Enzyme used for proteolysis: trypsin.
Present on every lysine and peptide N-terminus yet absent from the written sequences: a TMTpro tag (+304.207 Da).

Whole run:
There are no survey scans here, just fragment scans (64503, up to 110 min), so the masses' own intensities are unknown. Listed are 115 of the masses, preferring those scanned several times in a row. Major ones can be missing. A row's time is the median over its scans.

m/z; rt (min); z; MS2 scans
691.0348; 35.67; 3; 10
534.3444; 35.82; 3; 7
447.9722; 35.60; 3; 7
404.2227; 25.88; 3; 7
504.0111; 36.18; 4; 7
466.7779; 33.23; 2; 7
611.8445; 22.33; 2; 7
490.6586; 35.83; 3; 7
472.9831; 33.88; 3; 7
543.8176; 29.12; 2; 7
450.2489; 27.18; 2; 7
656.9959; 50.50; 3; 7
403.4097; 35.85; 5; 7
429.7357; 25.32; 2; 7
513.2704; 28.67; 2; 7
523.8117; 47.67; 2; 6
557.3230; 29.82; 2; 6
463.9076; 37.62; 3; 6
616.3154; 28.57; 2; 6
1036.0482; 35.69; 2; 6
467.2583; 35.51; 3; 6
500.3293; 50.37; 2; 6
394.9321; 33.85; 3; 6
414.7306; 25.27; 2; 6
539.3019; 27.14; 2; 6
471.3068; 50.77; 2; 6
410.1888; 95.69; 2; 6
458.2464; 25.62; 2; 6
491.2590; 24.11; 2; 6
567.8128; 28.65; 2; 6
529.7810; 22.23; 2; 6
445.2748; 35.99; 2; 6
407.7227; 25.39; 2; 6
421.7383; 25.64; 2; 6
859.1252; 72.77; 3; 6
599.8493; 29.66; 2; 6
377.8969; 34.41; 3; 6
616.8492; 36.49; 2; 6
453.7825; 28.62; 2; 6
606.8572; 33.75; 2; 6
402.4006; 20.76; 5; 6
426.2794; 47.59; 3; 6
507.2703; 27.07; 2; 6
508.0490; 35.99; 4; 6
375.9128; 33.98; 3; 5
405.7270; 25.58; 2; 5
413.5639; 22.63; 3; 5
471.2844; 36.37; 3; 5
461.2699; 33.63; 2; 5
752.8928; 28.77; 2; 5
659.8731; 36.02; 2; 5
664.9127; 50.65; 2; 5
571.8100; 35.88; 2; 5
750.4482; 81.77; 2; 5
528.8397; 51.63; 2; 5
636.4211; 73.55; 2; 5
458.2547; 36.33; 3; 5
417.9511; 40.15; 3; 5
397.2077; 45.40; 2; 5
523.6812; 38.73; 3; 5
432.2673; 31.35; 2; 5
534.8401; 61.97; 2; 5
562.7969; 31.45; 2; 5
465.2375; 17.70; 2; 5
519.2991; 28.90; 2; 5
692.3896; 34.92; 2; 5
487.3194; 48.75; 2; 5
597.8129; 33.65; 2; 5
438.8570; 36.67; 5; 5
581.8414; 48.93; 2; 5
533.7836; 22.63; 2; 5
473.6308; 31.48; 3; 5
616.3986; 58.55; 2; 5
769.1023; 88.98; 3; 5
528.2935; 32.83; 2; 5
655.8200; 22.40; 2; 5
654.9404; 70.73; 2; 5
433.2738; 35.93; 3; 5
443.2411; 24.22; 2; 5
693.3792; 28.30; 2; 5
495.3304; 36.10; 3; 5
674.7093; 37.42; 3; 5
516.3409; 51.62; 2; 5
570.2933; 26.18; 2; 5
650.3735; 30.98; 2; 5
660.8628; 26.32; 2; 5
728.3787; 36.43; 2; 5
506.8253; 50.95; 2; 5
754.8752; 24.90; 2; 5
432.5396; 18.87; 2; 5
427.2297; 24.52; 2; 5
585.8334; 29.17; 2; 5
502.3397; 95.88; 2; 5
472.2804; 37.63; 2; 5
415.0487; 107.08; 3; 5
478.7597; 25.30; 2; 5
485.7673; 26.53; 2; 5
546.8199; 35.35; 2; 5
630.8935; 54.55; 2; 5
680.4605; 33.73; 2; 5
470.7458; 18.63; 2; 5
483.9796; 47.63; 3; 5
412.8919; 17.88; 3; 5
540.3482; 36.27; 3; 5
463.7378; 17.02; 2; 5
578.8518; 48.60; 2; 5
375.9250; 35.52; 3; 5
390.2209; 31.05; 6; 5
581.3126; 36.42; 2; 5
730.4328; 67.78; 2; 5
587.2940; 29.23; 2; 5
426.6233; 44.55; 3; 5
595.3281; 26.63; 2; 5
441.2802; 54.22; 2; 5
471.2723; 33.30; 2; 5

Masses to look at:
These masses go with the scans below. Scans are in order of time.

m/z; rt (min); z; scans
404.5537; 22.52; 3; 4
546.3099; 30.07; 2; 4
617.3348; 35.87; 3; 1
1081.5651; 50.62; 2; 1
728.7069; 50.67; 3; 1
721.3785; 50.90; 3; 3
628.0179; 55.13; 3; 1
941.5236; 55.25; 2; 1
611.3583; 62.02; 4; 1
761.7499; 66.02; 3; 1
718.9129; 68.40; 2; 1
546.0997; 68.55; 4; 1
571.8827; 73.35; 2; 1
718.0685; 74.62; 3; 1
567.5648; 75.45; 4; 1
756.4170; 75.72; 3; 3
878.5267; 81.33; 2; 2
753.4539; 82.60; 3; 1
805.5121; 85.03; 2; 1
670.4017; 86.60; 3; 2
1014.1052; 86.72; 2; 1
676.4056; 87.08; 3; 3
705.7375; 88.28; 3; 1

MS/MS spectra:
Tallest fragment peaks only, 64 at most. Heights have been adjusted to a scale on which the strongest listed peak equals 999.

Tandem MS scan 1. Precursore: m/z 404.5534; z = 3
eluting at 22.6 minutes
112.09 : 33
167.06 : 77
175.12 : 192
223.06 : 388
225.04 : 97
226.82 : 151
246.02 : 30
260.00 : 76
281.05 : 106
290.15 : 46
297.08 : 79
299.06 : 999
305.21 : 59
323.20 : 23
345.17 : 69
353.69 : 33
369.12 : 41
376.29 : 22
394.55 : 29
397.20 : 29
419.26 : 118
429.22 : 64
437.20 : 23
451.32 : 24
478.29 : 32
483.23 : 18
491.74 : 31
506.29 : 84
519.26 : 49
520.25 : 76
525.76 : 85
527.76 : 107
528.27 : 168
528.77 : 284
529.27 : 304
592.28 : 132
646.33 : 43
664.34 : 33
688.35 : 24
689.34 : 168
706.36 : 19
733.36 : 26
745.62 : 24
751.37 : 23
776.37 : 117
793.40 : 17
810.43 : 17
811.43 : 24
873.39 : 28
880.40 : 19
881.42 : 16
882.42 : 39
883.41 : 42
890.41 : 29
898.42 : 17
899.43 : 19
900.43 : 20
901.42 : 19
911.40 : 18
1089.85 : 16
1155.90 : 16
Leading candidate: NSPYRDR, weak
Ions assigned:
| m/z | ion |
|---|---|
| 175.12 | y1 +R |
| 290.15 | y2 +D |
| 706.36 | y5 +PYR |
| 353.69 | y5^2+ |
| 793.40 | y6 +S |
| 397.20 | y6^2+ |
| 419.26 | b1 +N |
| 506.29 | b2 +S |
| 519.26 | b6^2+ |
| 429.22 | y3-17 |
| 592.28 | y4-17 |
| 688.35 | y5-18 |
| 689.34 | y5-17 |
| 345.17 | y5-17^2+ |
| 776.37 | y6-17 |
| 478.29 | a2 |
| 112.09 | imm R-17 |
| 305.21 | cleaved tag |

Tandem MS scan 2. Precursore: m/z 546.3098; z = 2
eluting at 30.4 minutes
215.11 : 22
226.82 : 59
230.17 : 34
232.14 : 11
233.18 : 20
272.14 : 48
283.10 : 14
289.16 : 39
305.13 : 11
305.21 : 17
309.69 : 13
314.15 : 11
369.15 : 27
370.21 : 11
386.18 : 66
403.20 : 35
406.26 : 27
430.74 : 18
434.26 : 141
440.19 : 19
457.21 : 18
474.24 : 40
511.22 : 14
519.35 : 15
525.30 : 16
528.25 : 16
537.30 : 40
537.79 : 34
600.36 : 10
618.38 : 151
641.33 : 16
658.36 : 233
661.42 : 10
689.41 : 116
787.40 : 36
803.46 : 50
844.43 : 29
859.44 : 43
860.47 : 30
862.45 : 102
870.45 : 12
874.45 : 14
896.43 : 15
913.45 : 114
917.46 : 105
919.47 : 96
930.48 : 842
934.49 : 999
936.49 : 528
Leading candidate: EIAANGGR, very strong
Ions assigned:
| m/z | ion |
|---|---|
| 232.14 | y2 +GR |
| 289.16 | y3 +G |
| 403.20 | y4 +N |
| 474.24 | y5 +A |
| 658.36 | y7 +IA |
| 434.26 | b1 +E |
| 618.38 | b3 +IA |
| 689.41 | b4 +A |
| 803.46 | b5 +N |
| 860.47 | b6 +G |
| 215.11 | y2-17 |
| 272.14 | y3-17 |
| 386.18 | y4-17 |
| 457.21 | y5-17 |
| 528.25 | y6-17 |
| 641.33 | y7-17 |
| 600.36 | b3-18 |
| 406.26 | a1 |
| 519.35 | a2 |
| 661.42 | a4 |
| 537.30 | prec-18^2+ |
| 537.79 | prec-17^2+ |
| 314.15 | int. AANG |
| 370.21 | int. IAAN |
| 305.21 | cleaved tag |

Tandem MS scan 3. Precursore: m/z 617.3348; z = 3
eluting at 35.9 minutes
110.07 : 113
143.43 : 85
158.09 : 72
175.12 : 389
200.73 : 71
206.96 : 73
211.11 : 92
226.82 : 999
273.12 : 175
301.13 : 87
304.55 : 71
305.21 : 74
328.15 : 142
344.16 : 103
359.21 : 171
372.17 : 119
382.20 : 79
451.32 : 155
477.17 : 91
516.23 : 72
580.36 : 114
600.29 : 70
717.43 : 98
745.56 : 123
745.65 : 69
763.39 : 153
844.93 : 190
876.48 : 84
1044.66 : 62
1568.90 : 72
Leading candidate: DTGQGLQEHEK, strong
Ions assigned:
| m/z | ion |
|---|---|
| 451.32 | y1 +K |
| 580.36 | y2 +E |
| 717.43 | y3 +H |
| 359.21 | y3^2+ |
| 763.39 | b5 |
| 876.48 | b6 +L |
| 344.16 | int. TGQG |
| 110.07 | imm H |
| 305.21 | cleaved tag |

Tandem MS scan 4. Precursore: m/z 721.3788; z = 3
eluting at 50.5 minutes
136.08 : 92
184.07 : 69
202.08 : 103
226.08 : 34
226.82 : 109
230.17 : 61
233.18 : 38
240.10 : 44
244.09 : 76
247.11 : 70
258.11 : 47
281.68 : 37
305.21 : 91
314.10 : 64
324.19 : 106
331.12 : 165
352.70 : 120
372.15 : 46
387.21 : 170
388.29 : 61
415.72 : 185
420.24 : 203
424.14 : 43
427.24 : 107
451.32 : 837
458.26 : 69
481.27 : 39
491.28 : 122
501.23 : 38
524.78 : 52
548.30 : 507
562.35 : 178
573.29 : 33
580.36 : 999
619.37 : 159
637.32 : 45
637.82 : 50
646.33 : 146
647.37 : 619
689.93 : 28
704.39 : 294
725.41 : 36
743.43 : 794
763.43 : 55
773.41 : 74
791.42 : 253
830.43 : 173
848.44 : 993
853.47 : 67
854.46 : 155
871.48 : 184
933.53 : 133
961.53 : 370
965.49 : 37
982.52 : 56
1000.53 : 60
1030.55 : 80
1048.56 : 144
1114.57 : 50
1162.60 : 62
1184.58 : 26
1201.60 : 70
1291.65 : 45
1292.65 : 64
Leading candidate: DAGVGSGISNEQYEK, very strong
Ions assigned:
| m/z | ion |
|---|---|
| 451.32 | y1 +K |
| 580.36 | y2 +E |
| 743.43 | y3 +Y |
| 871.48 | y4 +Q |
| 1000.53 | y5 +E |
| 1114.57 | y6 +N |
| 1201.60 | y7 +S |
| 420.24 | b1 +D |
| 491.28 | b2 +A |
| 548.30 | b3 +G |
| 647.37 | b4 +V |
| 704.39 | b5 +G |
| 791.42 | b6 +S |
| 848.44 | b7 +G |
| 961.53 | b8 +I |
| 1048.56 | b9 +S |
| 1162.60 | b10 +N |
| 1291.65 | b11 +E |
| 562.35 | y2-18 |
| 281.68 | y2-18^2+ |
| 725.41 | y3-18 |
| 853.47 | y4-18 |
| 854.46 | y4-17 |
| 427.24 | y4-18^2+ |
| 982.52 | y5-18 |
| 1184.58 | y7-17 |
| 773.41 | b6-18 |
| 830.43 | b7-18 |
| 1030.55 | b9-18 |
| 619.37 | a4 |
| 763.43 | a6 |
| 933.53 | a8 |
| 184.07 | int. SN-18 |
| 202.08 | int. SN |
| 226.08 | int. NE-18 |
| 240.10 | int. EQ-18 |
| 244.09 | int. NE |
| 258.11 | int. EQ |
| 331.12 | int. SNE |
| 372.15 | int. NEQ |
| 136.08 | imm Y |
| 305.21 | cleaved tag |
| 1292.65 | b11 isotope |

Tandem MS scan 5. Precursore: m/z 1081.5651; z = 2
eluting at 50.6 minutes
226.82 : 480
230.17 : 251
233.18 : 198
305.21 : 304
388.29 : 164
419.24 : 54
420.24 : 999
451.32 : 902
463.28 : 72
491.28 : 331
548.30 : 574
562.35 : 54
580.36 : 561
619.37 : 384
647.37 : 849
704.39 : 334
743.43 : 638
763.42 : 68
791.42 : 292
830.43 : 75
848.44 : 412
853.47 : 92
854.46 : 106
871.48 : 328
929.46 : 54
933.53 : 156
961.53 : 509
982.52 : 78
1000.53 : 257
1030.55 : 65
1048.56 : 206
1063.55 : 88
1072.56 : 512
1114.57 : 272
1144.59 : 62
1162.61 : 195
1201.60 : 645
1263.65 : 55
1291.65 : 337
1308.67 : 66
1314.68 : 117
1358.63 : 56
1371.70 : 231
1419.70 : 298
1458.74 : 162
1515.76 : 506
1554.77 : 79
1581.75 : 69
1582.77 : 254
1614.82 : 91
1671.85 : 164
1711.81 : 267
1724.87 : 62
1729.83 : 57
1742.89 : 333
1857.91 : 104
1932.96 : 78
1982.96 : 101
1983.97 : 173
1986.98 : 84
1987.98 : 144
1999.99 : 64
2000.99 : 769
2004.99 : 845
The same neutral mass as scan 4, at another charge and at about the same time. The peaks in common include scan 4's b11, y1, y2, y3, y4, y5, y6 and y7.
Leading candidate: DAGVGSGISNEQYEK, very strong
Ions assigned:
| m/z | ion |
|---|---|
| 451.32 | y1 +K |
| 580.36 | y2 +E |
| 743.43 | y3 +Y |
| 871.48 | y4 +Q |
| 1000.53 | y5 +E |
| 1114.57 | y6 +N |
| 1201.60 | y7 +S |
| 1314.68 | y8 +I |
| 1371.70 | y9 +G |
| 1458.74 | y10 +S |
| 1515.76 | y11 +G |
| 1614.82 | y12 +V |
| 1671.85 | y13 +G |
| 1742.89 | y14 +A |
| 420.24 | b1 +D |
| 491.28 | b2 +A |
| 548.30 | b3 +G |
| 647.37 | b4 +V |
| 704.39 | b5 +G |
| 791.42 | b6 +S |
| 848.44 | b7 +G |
| 961.53 | b8 +I |
| 1048.56 | b9 +S |
| 1162.61 | b10 +N |
| 1291.65 | b11 +E |
| 1419.70 | b12 +Q |
| 1582.77 | b13 +Y |
| 1711.81 | b14 +E |
| 562.35 | y2-18 |
| 853.47 | y4-18 |
| 854.46 | y4-17 |
| 982.52 | y5-18 |
| 1724.87 | y14-18 |
| 830.43 | b7-18 |
| 1030.55 | b9-18 |
| 1144.59 | b10-18 |
| 463.28 | a2 |
| 619.37 | a4 |
| 763.42 | a6 |
| 933.53 | a8 |
| 1263.65 | a11 |
| 1554.77 | a13 |
| 1072.56 | prec-18^2+ |
| 305.21 | cleaved tag |

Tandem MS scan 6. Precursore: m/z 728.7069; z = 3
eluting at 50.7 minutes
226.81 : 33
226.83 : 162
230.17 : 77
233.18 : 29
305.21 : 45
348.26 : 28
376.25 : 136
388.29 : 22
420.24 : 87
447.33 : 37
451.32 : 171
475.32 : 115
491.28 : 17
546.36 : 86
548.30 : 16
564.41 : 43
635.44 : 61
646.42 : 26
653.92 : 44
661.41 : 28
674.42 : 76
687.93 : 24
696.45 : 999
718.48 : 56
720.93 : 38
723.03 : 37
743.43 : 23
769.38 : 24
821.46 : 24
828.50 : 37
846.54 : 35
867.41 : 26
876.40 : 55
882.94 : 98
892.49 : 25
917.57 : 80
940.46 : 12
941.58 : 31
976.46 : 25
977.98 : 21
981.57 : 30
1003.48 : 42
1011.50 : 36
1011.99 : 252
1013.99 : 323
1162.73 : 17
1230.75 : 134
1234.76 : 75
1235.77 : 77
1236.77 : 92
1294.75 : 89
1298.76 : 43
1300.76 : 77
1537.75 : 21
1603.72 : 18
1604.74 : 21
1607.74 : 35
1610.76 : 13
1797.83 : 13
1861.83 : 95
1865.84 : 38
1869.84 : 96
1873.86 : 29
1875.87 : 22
Leading candidate: DAGVGSGISNEQYEK and a sodium ion in place of a proton (+21.982 Da), position not fixed by the fragments, weak
Ions assigned:
| m/z | ion |
|---|---|
| 451.32 | y1 +K |
| 743.43 | y3 +YE |
| 1537.75 | y11 |
| 769.38 | y11^2+ |
| 882.94 | y14^2+ +AGV |
| 420.24 | b1 +D |
| 491.28 | b2 +A |
| 548.30 | b3 +G |
| 1604.74 | b13 |
| 723.03 | prec-17^3+ |
| 305.21 | cleaved tag |

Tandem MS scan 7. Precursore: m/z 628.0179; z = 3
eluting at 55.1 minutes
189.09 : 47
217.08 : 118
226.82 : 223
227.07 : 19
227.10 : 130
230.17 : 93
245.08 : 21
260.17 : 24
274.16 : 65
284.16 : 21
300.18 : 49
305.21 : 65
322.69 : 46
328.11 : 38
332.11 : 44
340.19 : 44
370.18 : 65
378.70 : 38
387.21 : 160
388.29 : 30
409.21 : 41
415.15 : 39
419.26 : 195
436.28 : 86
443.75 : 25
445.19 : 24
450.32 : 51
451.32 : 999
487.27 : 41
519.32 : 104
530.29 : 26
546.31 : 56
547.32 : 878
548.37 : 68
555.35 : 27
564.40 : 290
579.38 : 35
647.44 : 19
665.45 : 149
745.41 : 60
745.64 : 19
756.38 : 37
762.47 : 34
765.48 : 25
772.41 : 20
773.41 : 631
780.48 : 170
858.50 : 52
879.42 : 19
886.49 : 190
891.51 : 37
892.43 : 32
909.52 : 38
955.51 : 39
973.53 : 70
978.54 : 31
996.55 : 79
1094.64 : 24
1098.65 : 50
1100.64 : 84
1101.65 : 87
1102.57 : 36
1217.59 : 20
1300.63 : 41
Leading candidate: NQPELSEDTIK, very strong
Ions assigned:
| m/z | ion |
|---|---|
| 451.32 | y1 +K |
| 564.40 | y2 +I |
| 665.45 | y3 +T |
| 780.48 | y4 +D |
| 909.52 | y5 +E |
| 996.55 | y6 +S |
| 419.26 | b1 +N |
| 547.32 | b2 +Q |
| 773.41 | b4 +PE |
| 886.49 | b5 +L |
| 973.53 | b6 +S |
| 1102.57 | b7 +E |
| 1217.59 | b8 +D |
| 647.44 | y3-18 |
| 762.47 | y4-18 |
| 891.51 | y5-18 |
| 978.54 | y6-18 |
| 546.31 | y7-18^2+ |
| 530.29 | b2-17 |
| 756.38 | b4-17 |
| 955.51 | b6-18 |
| 1300.63 | b9-18 |
| 519.32 | a2 |
| 745.41 | a4 |
| 858.50 | a5 |
| 189.09 | int. SE-28 |
| 217.08 | int. SE |
| 227.07 | int. ED-18 |
| 227.10 | int. PE |
| 245.08 | int. ED |
| 332.11 | int. SED |
| 340.19 | int. PEL |
| 445.19 | int. LSED |
| 305.21 | cleaved tag |

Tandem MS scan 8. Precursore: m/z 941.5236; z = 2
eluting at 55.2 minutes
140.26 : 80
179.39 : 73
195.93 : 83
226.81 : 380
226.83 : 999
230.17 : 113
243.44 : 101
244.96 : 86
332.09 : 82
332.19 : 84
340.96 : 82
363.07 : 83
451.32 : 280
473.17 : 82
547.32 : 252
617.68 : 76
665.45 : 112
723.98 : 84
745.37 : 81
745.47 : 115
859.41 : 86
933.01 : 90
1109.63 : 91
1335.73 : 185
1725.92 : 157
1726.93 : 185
The same neutral mass as scan 7, at another charge and at about the same time. Recurring here: that scan's b2, y1 and y3.
Leading candidate: NQPELSEDTIK, strong
Ions assigned:
| m/z | ion |
|---|---|
| 451.32 | y1 +K |
| 665.45 | y3 +TI |
| 1109.63 | y7 |
| 1335.73 | y9 +PE |
| 547.32 | b2 +NQ |
| 933.01 | prec-17^2+ |

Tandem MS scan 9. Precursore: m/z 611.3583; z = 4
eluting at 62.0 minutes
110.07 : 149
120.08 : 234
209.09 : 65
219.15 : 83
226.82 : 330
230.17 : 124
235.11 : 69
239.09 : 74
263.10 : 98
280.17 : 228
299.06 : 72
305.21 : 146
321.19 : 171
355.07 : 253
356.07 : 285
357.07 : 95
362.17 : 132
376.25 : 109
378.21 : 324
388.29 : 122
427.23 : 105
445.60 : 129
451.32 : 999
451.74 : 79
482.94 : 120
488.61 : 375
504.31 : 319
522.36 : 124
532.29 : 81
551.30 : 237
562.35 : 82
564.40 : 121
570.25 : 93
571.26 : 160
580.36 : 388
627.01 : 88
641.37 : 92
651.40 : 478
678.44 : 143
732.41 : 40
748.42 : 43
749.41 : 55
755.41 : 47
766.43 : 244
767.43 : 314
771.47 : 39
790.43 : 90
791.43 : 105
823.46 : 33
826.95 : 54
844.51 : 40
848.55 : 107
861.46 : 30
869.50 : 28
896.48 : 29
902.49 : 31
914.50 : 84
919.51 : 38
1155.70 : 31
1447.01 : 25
Leading candidate: AQHNFKEMGLNIK, very strong
Ions assigned:
| m/z | ion |
|---|---|
| 451.32 | y1 +K |
| 564.40 | y2 +I |
| 678.44 | y3 +N |
| 848.55 | y5 +GL |
| 844.51 | y9^2+ |
| 376.25 | b1 +A |
| 504.31 | b2 +Q |
| 641.37 | b3 +H |
| 321.19 | b3^2+ |
| 755.41 | b4 +N |
| 378.21 | b4^2+ |
| 902.49 | b5 +F |
| 451.74 | b5^2+ |
| 445.60 | b6^3+ +K |
| 732.41 | b7^2+ +E |
| 488.61 | b7^3+ |
| 532.29 | b8^3+ +M |
| 551.30 | b9^3+ +G |
| 627.01 | b11^3+ +LN |
| 562.35 | int. KE |
| 110.07 | imm H |
| 120.08 | imm F |
| 305.21 | cleaved tag |

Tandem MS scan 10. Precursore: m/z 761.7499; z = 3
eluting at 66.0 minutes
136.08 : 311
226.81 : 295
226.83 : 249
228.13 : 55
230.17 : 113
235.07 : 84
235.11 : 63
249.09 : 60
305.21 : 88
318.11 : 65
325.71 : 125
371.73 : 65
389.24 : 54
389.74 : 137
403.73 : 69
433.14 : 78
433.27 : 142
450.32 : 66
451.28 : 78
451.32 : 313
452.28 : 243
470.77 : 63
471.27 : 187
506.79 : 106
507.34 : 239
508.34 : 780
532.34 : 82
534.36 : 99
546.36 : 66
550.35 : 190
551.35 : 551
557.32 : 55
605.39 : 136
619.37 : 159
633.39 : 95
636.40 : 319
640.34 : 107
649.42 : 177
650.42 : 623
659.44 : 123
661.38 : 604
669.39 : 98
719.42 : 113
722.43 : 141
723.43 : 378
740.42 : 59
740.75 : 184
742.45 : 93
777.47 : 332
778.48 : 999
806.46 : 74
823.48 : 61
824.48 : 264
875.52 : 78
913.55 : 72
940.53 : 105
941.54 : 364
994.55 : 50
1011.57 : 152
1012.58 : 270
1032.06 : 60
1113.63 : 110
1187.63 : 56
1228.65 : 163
Leading candidate: QLLTDNM[Oxidation]DILHAM[Oxidation]K, strong
Ions assigned:
| m/z | ion |
|---|---|
| 451.32 | y1 +K |
| 669.39 | y3 +AM[Oxidation] |
| 806.46 | y4 +H |
| 403.73 | y4^2+ |
| 433.27 | b1 +Q |
| 546.36 | b2 +L |
| 659.44 | b3 +L |
| 875.52 | b5 +TD |
| 534.36 | y2-64 |
| 605.39 | y3-64 |
| 742.45 | y4-64 |
| 371.73 | y4-64^2+ |
| 1187.63 | b8-64 |
| 740.42 | prec-64^3+ |
| 305.21 | cleaved tag |
Looks chimeric with: FVVQYATDSM[Oxidation]TSQGK, charge 3, m/z 762.73; its peaks: y2 508.34, b2 551.35, y3 636.40, b3 650.42, y4 723.43, b4 778.48, y5 824.48, b5 941.54, b6 1012.58, b7 1113.63, b8 1228.65

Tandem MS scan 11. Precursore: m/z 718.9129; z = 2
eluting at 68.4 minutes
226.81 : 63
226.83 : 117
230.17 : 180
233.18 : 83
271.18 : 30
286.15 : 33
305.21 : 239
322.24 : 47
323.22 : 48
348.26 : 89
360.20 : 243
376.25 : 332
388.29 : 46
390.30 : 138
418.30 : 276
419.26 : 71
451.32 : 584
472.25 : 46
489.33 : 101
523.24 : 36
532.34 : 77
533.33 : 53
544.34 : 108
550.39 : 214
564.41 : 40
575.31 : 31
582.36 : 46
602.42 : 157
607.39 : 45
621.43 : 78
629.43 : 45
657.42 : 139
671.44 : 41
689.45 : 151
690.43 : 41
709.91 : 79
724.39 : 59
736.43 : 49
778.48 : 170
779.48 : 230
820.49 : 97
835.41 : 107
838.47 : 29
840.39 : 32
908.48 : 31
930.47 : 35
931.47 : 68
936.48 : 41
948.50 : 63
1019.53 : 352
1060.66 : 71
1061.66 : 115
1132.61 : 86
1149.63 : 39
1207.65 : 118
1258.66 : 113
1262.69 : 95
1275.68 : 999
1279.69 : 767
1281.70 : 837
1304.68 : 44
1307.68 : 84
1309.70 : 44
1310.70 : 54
Leading candidate: LALSMQNSLR, very strong
Ions assigned:
| m/z | ion |
|---|---|
| 835.41 | y7 |
| 948.50 | y8 +L |
| 1019.53 | y9 +A |
| 418.30 | b1 +L |
| 489.33 | b2 +A |
| 602.42 | b3 +L |
| 689.45 | b4 +S |
| 820.49 | b5 +M |
| 1149.63 | b8 +QNS |
| 271.18 | y2-17 |
| 472.25 | y4-17 |
| 930.47 | y8-18 |
| 931.47 | y8-17 |
| 671.44 | b4-18 |
| 1132.61 | b8-17 |
| 390.30 | a1 |
| 709.91 | prec-18^2+ |
| 305.21 | cleaved tag |

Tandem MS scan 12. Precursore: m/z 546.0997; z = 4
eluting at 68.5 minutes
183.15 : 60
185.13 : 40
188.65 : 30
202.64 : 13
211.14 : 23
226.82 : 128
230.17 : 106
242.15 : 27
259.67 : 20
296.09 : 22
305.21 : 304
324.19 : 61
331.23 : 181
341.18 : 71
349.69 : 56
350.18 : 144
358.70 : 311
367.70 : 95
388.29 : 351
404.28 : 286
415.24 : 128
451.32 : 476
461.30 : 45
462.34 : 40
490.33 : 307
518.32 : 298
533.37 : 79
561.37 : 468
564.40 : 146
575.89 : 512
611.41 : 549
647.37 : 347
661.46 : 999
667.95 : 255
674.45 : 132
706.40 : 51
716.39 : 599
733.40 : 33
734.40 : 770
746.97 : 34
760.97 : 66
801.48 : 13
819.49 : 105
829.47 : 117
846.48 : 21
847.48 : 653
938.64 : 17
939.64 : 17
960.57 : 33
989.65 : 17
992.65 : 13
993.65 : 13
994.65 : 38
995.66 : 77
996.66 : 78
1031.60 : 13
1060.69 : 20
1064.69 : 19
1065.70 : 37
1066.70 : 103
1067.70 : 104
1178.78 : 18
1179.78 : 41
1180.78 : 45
Leading candidate: VNESLLAGKPIK, very strong
Ions assigned:
| m/z | ion |
|---|---|
| 451.32 | y1 +K |
| 564.40 | y2 +I |
| 661.46 | y3 +P |
| 331.23 | y3^2+ |
| 575.89 | y5^2+ +GK |
| 611.41 | y6^2+ +A |
| 667.95 | y7^2+ +L |
| 404.28 | b1 +V |
| 518.32 | b2 +N |
| 647.37 | b3 +E |
| 734.40 | b4 +S |
| 847.48 | b5 +L |
| 960.57 | b6 +L |
| 1031.60 | b7 +A |
| 760.97 | b9^2+ +GK |
| 716.39 | b4-18 |
| 829.47 | b5-18 |
| 490.33 | a2 |
| 706.40 | a4 |
| 819.49 | a5 |
| 183.15 | int. PI-28 |
| 185.13 | int. LA |
| 211.14 | int. PI |
| 242.15 | int. LAG |
| 561.37 | int. AGK |
| 674.45 | int. LAGK |
| 305.21 | cleaved tag |

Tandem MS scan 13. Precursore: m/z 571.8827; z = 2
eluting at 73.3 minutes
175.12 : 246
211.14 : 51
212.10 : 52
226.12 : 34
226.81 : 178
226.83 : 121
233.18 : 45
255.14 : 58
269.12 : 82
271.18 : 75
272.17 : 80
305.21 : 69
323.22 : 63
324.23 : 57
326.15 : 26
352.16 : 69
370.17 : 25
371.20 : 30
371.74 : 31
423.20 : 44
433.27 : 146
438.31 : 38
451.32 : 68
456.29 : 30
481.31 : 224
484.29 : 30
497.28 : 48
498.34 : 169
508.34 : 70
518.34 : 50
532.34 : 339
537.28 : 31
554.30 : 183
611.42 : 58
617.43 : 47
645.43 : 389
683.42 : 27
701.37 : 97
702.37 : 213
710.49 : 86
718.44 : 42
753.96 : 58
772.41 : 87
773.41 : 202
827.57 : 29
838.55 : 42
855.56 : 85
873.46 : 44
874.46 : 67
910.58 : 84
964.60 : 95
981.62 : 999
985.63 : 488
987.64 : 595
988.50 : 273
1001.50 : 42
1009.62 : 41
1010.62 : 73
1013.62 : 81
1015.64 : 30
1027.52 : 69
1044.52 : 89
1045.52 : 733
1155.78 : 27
Leading candidate: QVIPLLR, strong
Ions assigned:
| m/z | ion |
|---|---|
| 175.12 | y1 +R |
| 498.34 | y4 +PLL |
| 611.42 | y5 +I |
| 710.49 | y6 +V |
| 433.27 | b1 +Q |
| 532.34 | b2 +V |
| 645.43 | b3 +I |
| 855.56 | b5 +PL |
| 271.18 | y2-17 |
| 481.31 | y4-17 |
| 617.43 | a3 |
| 827.57 | a5 |
| 324.23 | int. IPL |
| 305.21 | cleaved tag |

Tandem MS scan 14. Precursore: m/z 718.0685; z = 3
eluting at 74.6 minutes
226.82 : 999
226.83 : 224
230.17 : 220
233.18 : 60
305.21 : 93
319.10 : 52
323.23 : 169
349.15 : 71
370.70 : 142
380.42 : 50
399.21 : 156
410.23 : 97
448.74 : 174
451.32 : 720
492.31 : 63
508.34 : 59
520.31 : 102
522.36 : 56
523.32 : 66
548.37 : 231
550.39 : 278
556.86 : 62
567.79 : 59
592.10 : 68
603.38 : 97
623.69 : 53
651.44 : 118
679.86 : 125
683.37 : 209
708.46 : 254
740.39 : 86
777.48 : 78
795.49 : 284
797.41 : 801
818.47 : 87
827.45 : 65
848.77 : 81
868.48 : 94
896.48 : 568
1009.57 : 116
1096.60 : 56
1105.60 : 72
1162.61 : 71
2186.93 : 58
Leading candidate: GSAYGGVLSNFSGTVK, very strong
Ions assigned:
| m/z | ion |
|---|---|
| 451.32 | y1 +K |
| 550.39 | y2 +V |
| 651.44 | y3 +T |
| 708.46 | y4 +G |
| 795.49 | y5 +S |
| 520.31 | b3 +GSA |
| 683.37 | b4 +Y |
| 740.39 | b5 +G |
| 797.41 | b6 +G |
| 896.48 | b7 +V |
| 1009.57 | b8 +L |
| 1096.60 | b9 +S |
| 777.48 | y5-18 |
| 492.31 | a3 |
| 868.48 | a7 |
| 349.15 | int. SNF |
| 305.21 | cleaved tag |

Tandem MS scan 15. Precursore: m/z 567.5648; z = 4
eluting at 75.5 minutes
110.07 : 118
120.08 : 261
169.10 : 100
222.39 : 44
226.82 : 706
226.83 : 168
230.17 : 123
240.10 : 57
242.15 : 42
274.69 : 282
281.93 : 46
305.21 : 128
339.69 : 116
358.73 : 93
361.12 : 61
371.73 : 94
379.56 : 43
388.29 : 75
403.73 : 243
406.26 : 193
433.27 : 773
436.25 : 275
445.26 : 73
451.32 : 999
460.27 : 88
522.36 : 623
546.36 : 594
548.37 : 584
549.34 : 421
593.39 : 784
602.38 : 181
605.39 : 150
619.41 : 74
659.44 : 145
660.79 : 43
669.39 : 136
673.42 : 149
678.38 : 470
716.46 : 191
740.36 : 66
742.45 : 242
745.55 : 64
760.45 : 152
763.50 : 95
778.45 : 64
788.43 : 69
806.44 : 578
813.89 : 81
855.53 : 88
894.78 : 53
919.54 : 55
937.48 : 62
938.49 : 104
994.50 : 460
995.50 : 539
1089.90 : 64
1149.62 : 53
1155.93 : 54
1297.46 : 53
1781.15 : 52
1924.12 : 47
Relative to scan 10, this peptide measures about 16.00 Da lighter. The peaks in common include scan 10's b1, b2, b3, y1, y3 and y4^2+.
Leading candidate: QLLTDNMDILHAM[Oxidation]K, strong
Ions assigned:
| m/z | ion |
|---|---|
| 451.32 | y1 +K |
| 669.39 | y3 +AM[Oxidation] |
| 403.73 | y4^2+ +H |
| 919.54 | y5 +L |
| 460.27 | y5^2+ |
| 433.27 | b1 +Q |
| 546.36 | b2 +L |
| 659.44 | b3 +L |
| 605.39 | y3-64 |
| 742.45 | y4-64 |
| 855.53 | y5-64 |
| 361.12 | int. DNM |
| 110.07 | imm H |
| 305.21 | cleaved tag |
Looks chimeric with: MLEQMGIAAK, charge 3, m/z 567.33; its peaks: y2 522.36, b2 549.34, y3 593.39, b3 678.38, y5 763.50, b4 806.44, b5 937.48, b6 994.50

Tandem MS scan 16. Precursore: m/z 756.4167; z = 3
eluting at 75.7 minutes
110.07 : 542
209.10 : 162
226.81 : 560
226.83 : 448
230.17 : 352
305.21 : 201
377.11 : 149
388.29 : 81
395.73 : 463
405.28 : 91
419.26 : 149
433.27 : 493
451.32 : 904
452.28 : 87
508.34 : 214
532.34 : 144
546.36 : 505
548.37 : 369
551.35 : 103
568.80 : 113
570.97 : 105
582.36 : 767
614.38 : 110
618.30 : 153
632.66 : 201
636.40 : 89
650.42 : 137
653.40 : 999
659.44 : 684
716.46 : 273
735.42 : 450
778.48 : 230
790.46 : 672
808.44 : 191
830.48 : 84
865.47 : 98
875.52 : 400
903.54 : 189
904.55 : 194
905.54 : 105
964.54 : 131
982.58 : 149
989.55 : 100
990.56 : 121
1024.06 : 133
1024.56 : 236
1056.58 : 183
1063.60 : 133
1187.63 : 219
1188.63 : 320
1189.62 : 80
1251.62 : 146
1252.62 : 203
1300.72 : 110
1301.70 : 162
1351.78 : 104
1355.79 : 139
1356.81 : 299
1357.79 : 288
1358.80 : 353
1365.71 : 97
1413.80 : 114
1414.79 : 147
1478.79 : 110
The same neutral mass as scan 15, in a different charge state and at about the same time. A modification may sit on another residue here, which would move the fragments between the two sites. The peaks in common include scan 15's b1, b2, b3 and y1.
Leading candidate: QLLTDNM[Oxidation]DILHAMK, very strong
Ions assigned:
| m/z | ion |
|---|---|
| 451.32 | y1 +K |
| 582.36 | y2 +M |
| 653.40 | y3 +A |
| 790.46 | y4 +H |
| 395.73 | y4^2+ |
| 903.54 | y5 +L |
| 433.27 | b1 +Q |
| 546.36 | b2 +L |
| 659.44 | b3 +L |
| 875.52 | b5 +TD |
| 989.55 | b6 +N |
| 1251.62 | b8 +M[Oxidation]D |
| 1187.63 | b8-64 |
| 1413.80 | b10-64 |
| 405.28 | a1 |
| 209.10 | int. HA |
| 377.11 | int. DNM[Oxidation] |
| 110.07 | imm H |
| 305.21 | cleaved tag |
| 904.55 | y5 isotope |
| 990.56 | b6 isotope |
| 1188.63 | b8-64 isotope |
| 1252.62 | b8 isotope |
| 1414.79 | b10-64 isotope |

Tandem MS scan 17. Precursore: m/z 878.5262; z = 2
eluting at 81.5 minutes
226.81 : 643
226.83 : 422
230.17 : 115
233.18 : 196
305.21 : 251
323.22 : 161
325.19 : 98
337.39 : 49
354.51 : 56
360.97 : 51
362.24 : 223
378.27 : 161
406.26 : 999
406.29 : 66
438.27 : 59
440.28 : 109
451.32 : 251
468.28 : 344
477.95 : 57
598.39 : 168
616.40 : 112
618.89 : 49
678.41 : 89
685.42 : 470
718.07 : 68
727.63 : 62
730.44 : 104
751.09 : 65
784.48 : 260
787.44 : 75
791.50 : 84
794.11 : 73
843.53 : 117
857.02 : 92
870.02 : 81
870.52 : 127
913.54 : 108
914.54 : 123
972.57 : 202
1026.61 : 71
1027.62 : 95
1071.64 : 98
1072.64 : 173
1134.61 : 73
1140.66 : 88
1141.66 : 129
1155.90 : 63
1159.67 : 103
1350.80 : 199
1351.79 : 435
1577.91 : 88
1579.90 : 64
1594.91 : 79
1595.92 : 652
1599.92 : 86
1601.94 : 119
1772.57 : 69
Leading candidate: TPLNLEVSFK, very strong
Ions assigned:
| m/z | ion |
|---|---|
| 451.32 | y1 +K |
| 598.39 | y2 +F |
| 685.42 | y3 +S |
| 784.48 | y4 +V |
| 913.54 | y5 +E |
| 1026.61 | y6 +L |
| 1140.66 | y7 +N |
| 1350.80 | y9 +PL |
| 406.26 | b1 +T |
| 616.40 | b3 +PL |
| 730.44 | b4 +N |
| 843.53 | b5 +L |
| 972.57 | b6 +E |
| 1071.64 | b7 +V |
| 378.27 | a1 |
| 870.02 | prec-17^2+ |
| 325.19 | int. PLN |
| 438.27 | int. PLNL |
| 305.21 | cleaved tag |
| 870.52 | prec-17^2+ isotope |
| 914.54 | y5 isotope |

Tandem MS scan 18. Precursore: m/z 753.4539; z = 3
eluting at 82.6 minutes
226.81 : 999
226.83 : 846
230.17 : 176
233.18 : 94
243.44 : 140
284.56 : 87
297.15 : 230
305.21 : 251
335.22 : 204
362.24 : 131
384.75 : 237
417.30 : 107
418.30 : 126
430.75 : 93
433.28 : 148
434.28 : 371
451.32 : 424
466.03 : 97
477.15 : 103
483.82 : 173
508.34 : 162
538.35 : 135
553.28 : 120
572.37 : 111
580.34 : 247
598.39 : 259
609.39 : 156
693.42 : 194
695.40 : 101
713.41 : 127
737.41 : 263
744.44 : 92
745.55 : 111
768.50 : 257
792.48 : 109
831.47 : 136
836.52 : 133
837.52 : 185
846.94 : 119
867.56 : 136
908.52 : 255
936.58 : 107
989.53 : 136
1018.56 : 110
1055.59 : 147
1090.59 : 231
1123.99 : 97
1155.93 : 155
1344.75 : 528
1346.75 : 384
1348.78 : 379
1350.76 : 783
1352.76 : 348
Leading candidate: no reliable match

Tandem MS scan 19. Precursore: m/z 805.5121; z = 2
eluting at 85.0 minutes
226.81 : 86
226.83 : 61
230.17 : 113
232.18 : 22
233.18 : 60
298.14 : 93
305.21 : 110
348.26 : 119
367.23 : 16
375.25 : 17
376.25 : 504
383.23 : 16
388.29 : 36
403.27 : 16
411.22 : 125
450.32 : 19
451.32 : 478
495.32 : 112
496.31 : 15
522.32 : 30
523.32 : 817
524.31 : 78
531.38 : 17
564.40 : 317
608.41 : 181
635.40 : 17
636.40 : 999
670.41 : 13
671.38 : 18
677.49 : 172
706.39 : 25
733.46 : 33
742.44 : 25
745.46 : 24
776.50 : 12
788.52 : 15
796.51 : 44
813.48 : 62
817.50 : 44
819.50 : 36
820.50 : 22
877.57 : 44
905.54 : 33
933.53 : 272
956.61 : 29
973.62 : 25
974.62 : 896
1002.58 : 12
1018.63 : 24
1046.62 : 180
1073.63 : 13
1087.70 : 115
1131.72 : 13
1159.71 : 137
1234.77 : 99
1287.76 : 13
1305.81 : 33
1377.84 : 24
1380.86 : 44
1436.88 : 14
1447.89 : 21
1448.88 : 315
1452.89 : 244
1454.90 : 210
Leading candidate: AFLPAEIIK, very strong
Ions assigned:
| m/z | ion |
|---|---|
| 451.32 | y1 +K |
| 564.40 | y2 +I |
| 677.49 | y3 +I |
| 877.57 | y5 +AE |
| 974.62 | y6 +P |
| 1087.70 | y7 +L |
| 1234.77 | y8 +F |
| 376.25 | b1 +A |
| 523.32 | b2 +F |
| 636.40 | b3 +L |
| 733.46 | b4 +P |
| 933.53 | b6 +AE |
| 1046.62 | b7 +I |
| 1159.71 | b8 +I |
| 788.52 | y4-18 |
| 956.61 | y6-18 |
| 348.26 | a1 |
| 495.32 | a2 |
| 608.41 | a3 |
| 905.54 | a6 |
| 1018.63 | a7 |
| 1131.72 | a8 |
| 796.51 | prec-18^2+ |
| 298.14 | int. PAE |
| 411.22 | int. LPAE |
| 524.31 | int. PAEII |
| 305.21 | cleaved tag |

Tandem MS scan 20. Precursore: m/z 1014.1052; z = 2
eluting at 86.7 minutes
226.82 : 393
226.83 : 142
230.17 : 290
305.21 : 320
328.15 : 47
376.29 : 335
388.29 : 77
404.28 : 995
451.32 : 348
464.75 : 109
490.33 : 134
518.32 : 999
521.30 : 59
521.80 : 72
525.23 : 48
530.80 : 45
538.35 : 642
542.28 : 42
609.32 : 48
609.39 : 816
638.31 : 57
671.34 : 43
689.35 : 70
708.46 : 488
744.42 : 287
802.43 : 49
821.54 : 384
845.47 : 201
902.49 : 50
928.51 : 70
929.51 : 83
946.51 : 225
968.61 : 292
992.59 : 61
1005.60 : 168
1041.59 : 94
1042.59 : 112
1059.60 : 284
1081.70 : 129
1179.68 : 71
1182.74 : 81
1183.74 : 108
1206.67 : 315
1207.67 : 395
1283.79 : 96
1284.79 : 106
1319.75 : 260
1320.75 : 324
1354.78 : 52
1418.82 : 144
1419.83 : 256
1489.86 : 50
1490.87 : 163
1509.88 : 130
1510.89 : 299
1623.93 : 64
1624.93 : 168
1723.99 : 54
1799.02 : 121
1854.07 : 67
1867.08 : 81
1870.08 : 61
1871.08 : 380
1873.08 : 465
Leading candidate: VNPETTLFLVASK, very strong
Ions assigned:
| m/z | ion |
|---|---|
| 451.32 | y1 +K |
| 538.35 | y2 +S |
| 609.39 | y3 +A |
| 708.46 | y4 +V |
| 821.54 | y5 +L |
| 968.61 | y6 +F |
| 1081.70 | y7 +L |
| 1182.74 | y8 +T |
| 1283.79 | y9 +T |
| 1509.88 | y11 +PE |
| 1623.93 | y12 +N |
| 404.28 | b1 +V |
| 518.32 | b2 +N |
| 744.42 | b4 +PE |
| 845.47 | b5 +T |
| 946.51 | b6 +T |
| 1059.60 | b7 +L |
| 1206.67 | b8 +F |
| 1319.75 | b9 +L |
| 1418.82 | b10 +V |
| 1489.86 | b11 +A |
| 928.51 | b6-18 |
| 1041.59 | b7-18 |
| 376.29 | a1 |
| 490.33 | a2 |
| 1005.60 | prec-17^2+ |
| 328.15 | int. PET |
| 542.28 | int. PETTL |
| 689.35 | int. PETTLF |
| 305.21 | cleaved tag |
| 929.51 | b6-18 isotope |
| 1042.59 | b7-18 isotope |
| 1183.74 | y8 isotope |
| 1207.67 | b8 isotope |
| 1284.79 | y9 isotope |
| 1320.75 | b9 isotope |

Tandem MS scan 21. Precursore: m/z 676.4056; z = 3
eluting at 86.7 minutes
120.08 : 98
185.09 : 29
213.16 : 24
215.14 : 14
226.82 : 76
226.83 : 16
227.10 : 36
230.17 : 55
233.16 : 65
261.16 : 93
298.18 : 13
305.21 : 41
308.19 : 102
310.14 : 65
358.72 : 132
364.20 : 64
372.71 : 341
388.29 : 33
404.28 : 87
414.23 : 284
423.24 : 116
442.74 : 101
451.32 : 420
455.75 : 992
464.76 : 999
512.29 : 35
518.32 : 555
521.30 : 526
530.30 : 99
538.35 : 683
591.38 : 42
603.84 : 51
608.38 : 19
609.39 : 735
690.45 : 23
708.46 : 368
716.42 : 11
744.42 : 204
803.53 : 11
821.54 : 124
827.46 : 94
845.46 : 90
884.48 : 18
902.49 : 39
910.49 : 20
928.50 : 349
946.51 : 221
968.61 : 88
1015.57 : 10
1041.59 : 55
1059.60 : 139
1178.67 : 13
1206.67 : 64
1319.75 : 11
The same neutral mass as scan 20, at another charge and at about the same time. Shared peaks include scan 20's b8, b9, y1, y2, y3, y4, y5 and y6.
Leading candidate: VNPETTLFLVASK, very strong
Ions assigned:
| m/z | ion |
|---|---|
| 451.32 | y1 +K |
| 538.35 | y2 +S |
| 609.39 | y3 +A |
| 708.46 | y4 +V |
| 821.54 | y5 +L |
| 968.61 | y6 +F |
| 404.28 | b1 +V |
| 518.32 | b2 +N |
| 744.42 | b4 +PE |
| 845.46 | b5 +T |
| 946.51 | b6 +T |
| 1059.60 | b7 +L |
| 1206.67 | b8 +F |
| 1319.75 | b9 +L |
| 591.38 | y3-18 |
| 690.45 | y4-18 |
| 803.53 | y5-18 |
| 827.46 | b5-18 |
| 928.50 | b6-18 |
| 1041.59 | b7-18 |
| 716.42 | a4 |
| 1178.67 | a8 |
| 213.16 | int. LV |
| 215.14 | int. TL |
| 227.10 | int. PE |
| 233.16 | int. LF-28 |
| 261.16 | int. LF |
| 120.08 | imm F |
| 305.21 | cleaved tag |

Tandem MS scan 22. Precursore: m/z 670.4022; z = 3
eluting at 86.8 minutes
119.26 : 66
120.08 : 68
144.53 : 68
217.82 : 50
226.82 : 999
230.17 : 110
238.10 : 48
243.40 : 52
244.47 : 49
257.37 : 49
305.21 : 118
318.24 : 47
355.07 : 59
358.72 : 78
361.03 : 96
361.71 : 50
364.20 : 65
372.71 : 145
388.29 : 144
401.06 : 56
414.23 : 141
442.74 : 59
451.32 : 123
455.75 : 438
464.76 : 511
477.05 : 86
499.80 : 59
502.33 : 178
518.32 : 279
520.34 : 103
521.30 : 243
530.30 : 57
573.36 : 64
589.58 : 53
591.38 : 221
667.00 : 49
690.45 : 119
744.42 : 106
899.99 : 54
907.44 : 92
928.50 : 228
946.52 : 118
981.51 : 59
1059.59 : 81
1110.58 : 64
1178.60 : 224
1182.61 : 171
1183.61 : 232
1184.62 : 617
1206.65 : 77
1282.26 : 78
Relative to scan 21, this peptide measures about 18.01 Da lighter. Shared peaks include that scan's b2, b4, b6, b7 and y1. Shifted by that mass: that scan's y2 to 520.34, y3 to 591.38, y4 to 690.45.
Leading candidate: VNPETTLFLVAS[Dehydrated]K, strong
Ions assigned:
| m/z | ion |
|---|---|
| 451.32 | y1 +K |
| 520.34 | y2 +S[Dehydrated] |
| 591.38 | y3 +A |
| 690.45 | y4 +V |
| 518.32 | b2 +VN |
| 744.42 | b4 +PE |
| 946.52 | b6 +TT |
| 1059.59 | b7 +L |
| 502.33 | y2-18 |
| 573.36 | y3-18 |
| 928.50 | b6-18 |
| 120.08 | imm F |
| 305.21 | cleaved tag |

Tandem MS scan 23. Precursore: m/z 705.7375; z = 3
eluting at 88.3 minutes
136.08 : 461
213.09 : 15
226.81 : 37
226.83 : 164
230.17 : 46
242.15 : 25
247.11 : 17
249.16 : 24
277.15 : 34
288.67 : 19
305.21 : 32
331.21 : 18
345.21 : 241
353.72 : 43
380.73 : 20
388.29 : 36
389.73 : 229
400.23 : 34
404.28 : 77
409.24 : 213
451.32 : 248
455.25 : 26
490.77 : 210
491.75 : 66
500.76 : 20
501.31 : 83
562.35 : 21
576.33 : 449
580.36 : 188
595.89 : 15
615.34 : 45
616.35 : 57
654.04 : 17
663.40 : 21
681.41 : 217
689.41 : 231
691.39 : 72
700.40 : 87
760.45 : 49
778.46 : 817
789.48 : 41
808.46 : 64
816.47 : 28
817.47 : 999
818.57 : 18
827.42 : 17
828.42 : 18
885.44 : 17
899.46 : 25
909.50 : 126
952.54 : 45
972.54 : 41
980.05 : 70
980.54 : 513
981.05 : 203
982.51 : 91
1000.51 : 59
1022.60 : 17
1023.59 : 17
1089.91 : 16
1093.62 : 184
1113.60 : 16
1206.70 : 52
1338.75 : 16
Leading candidate: VGDLQYLLMPTEK, very strong
Ions assigned:
| m/z | ion |
|---|---|
| 451.32 | y1 +K |
| 580.36 | y2 +E |
| 681.41 | y3 +T |
| 778.46 | y4 +P |
| 389.73 | y4^2+ |
| 909.50 | y5 +M |
| 455.25 | y5^2+ |
| 404.28 | b1 +V |
| 576.33 | b3 +GD |
| 689.41 | b4 +L |
| 817.47 | b5 +Q |
| 980.54 | b6 +Y |
| 1093.62 | b7 +L |
| 1206.70 | b8 +L |
| 562.35 | y2-18 |
| 663.40 | y3-18 |
| 760.45 | y4-18 |
| 380.73 | y4-18^2+ |
| 789.48 | a5 |
| 952.54 | a6 |
| 242.15 | int. LQ |
| 249.16 | int. YL-28 |
| 277.15 | int. YL |
| 136.08 | imm Y |
| 305.21 | cleaved tag |

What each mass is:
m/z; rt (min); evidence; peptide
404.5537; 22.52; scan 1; NSPYRDR (uncertain)
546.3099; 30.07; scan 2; EIAANGGR
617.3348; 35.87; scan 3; DTGQGLQEHEK
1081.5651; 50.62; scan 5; DAGVGSGISNEQYEK
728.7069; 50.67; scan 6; DAGVGSGISNEQYEK, carrying a sodium ion in place of a proton (+21.982 Da) at an undetermined site (only a guess)
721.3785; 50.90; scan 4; DAGVGSGISNEQYEK
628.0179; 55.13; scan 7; NQPELSEDTIK
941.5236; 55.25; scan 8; NQPELSEDTIK
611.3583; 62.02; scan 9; AQHNFKEMGLNIK
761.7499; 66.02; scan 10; QLLTDNM[Oxidation]DILHAM[Oxidation]K
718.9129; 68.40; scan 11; LALSMQNSLR
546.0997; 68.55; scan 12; VNESLLAGKPIK
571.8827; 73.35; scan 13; QVIPLLR
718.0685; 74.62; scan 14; GSAYGGVLSNFSGTVK
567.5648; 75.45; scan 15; QLLTDNMDILHAM[Oxidation]K
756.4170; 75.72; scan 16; QLLTDNM[Oxidation]DILHAMK
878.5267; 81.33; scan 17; TPLNLEVSFK
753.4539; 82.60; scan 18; unknown
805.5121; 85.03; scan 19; AFLPAEIIK
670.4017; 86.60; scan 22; VNPETTLFLVAS[Dehydrated]K
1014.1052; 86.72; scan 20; VNPETTLFLVASK
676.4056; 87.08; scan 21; VNPETTLFLVASK
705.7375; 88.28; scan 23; VGDLQYLLMPTEK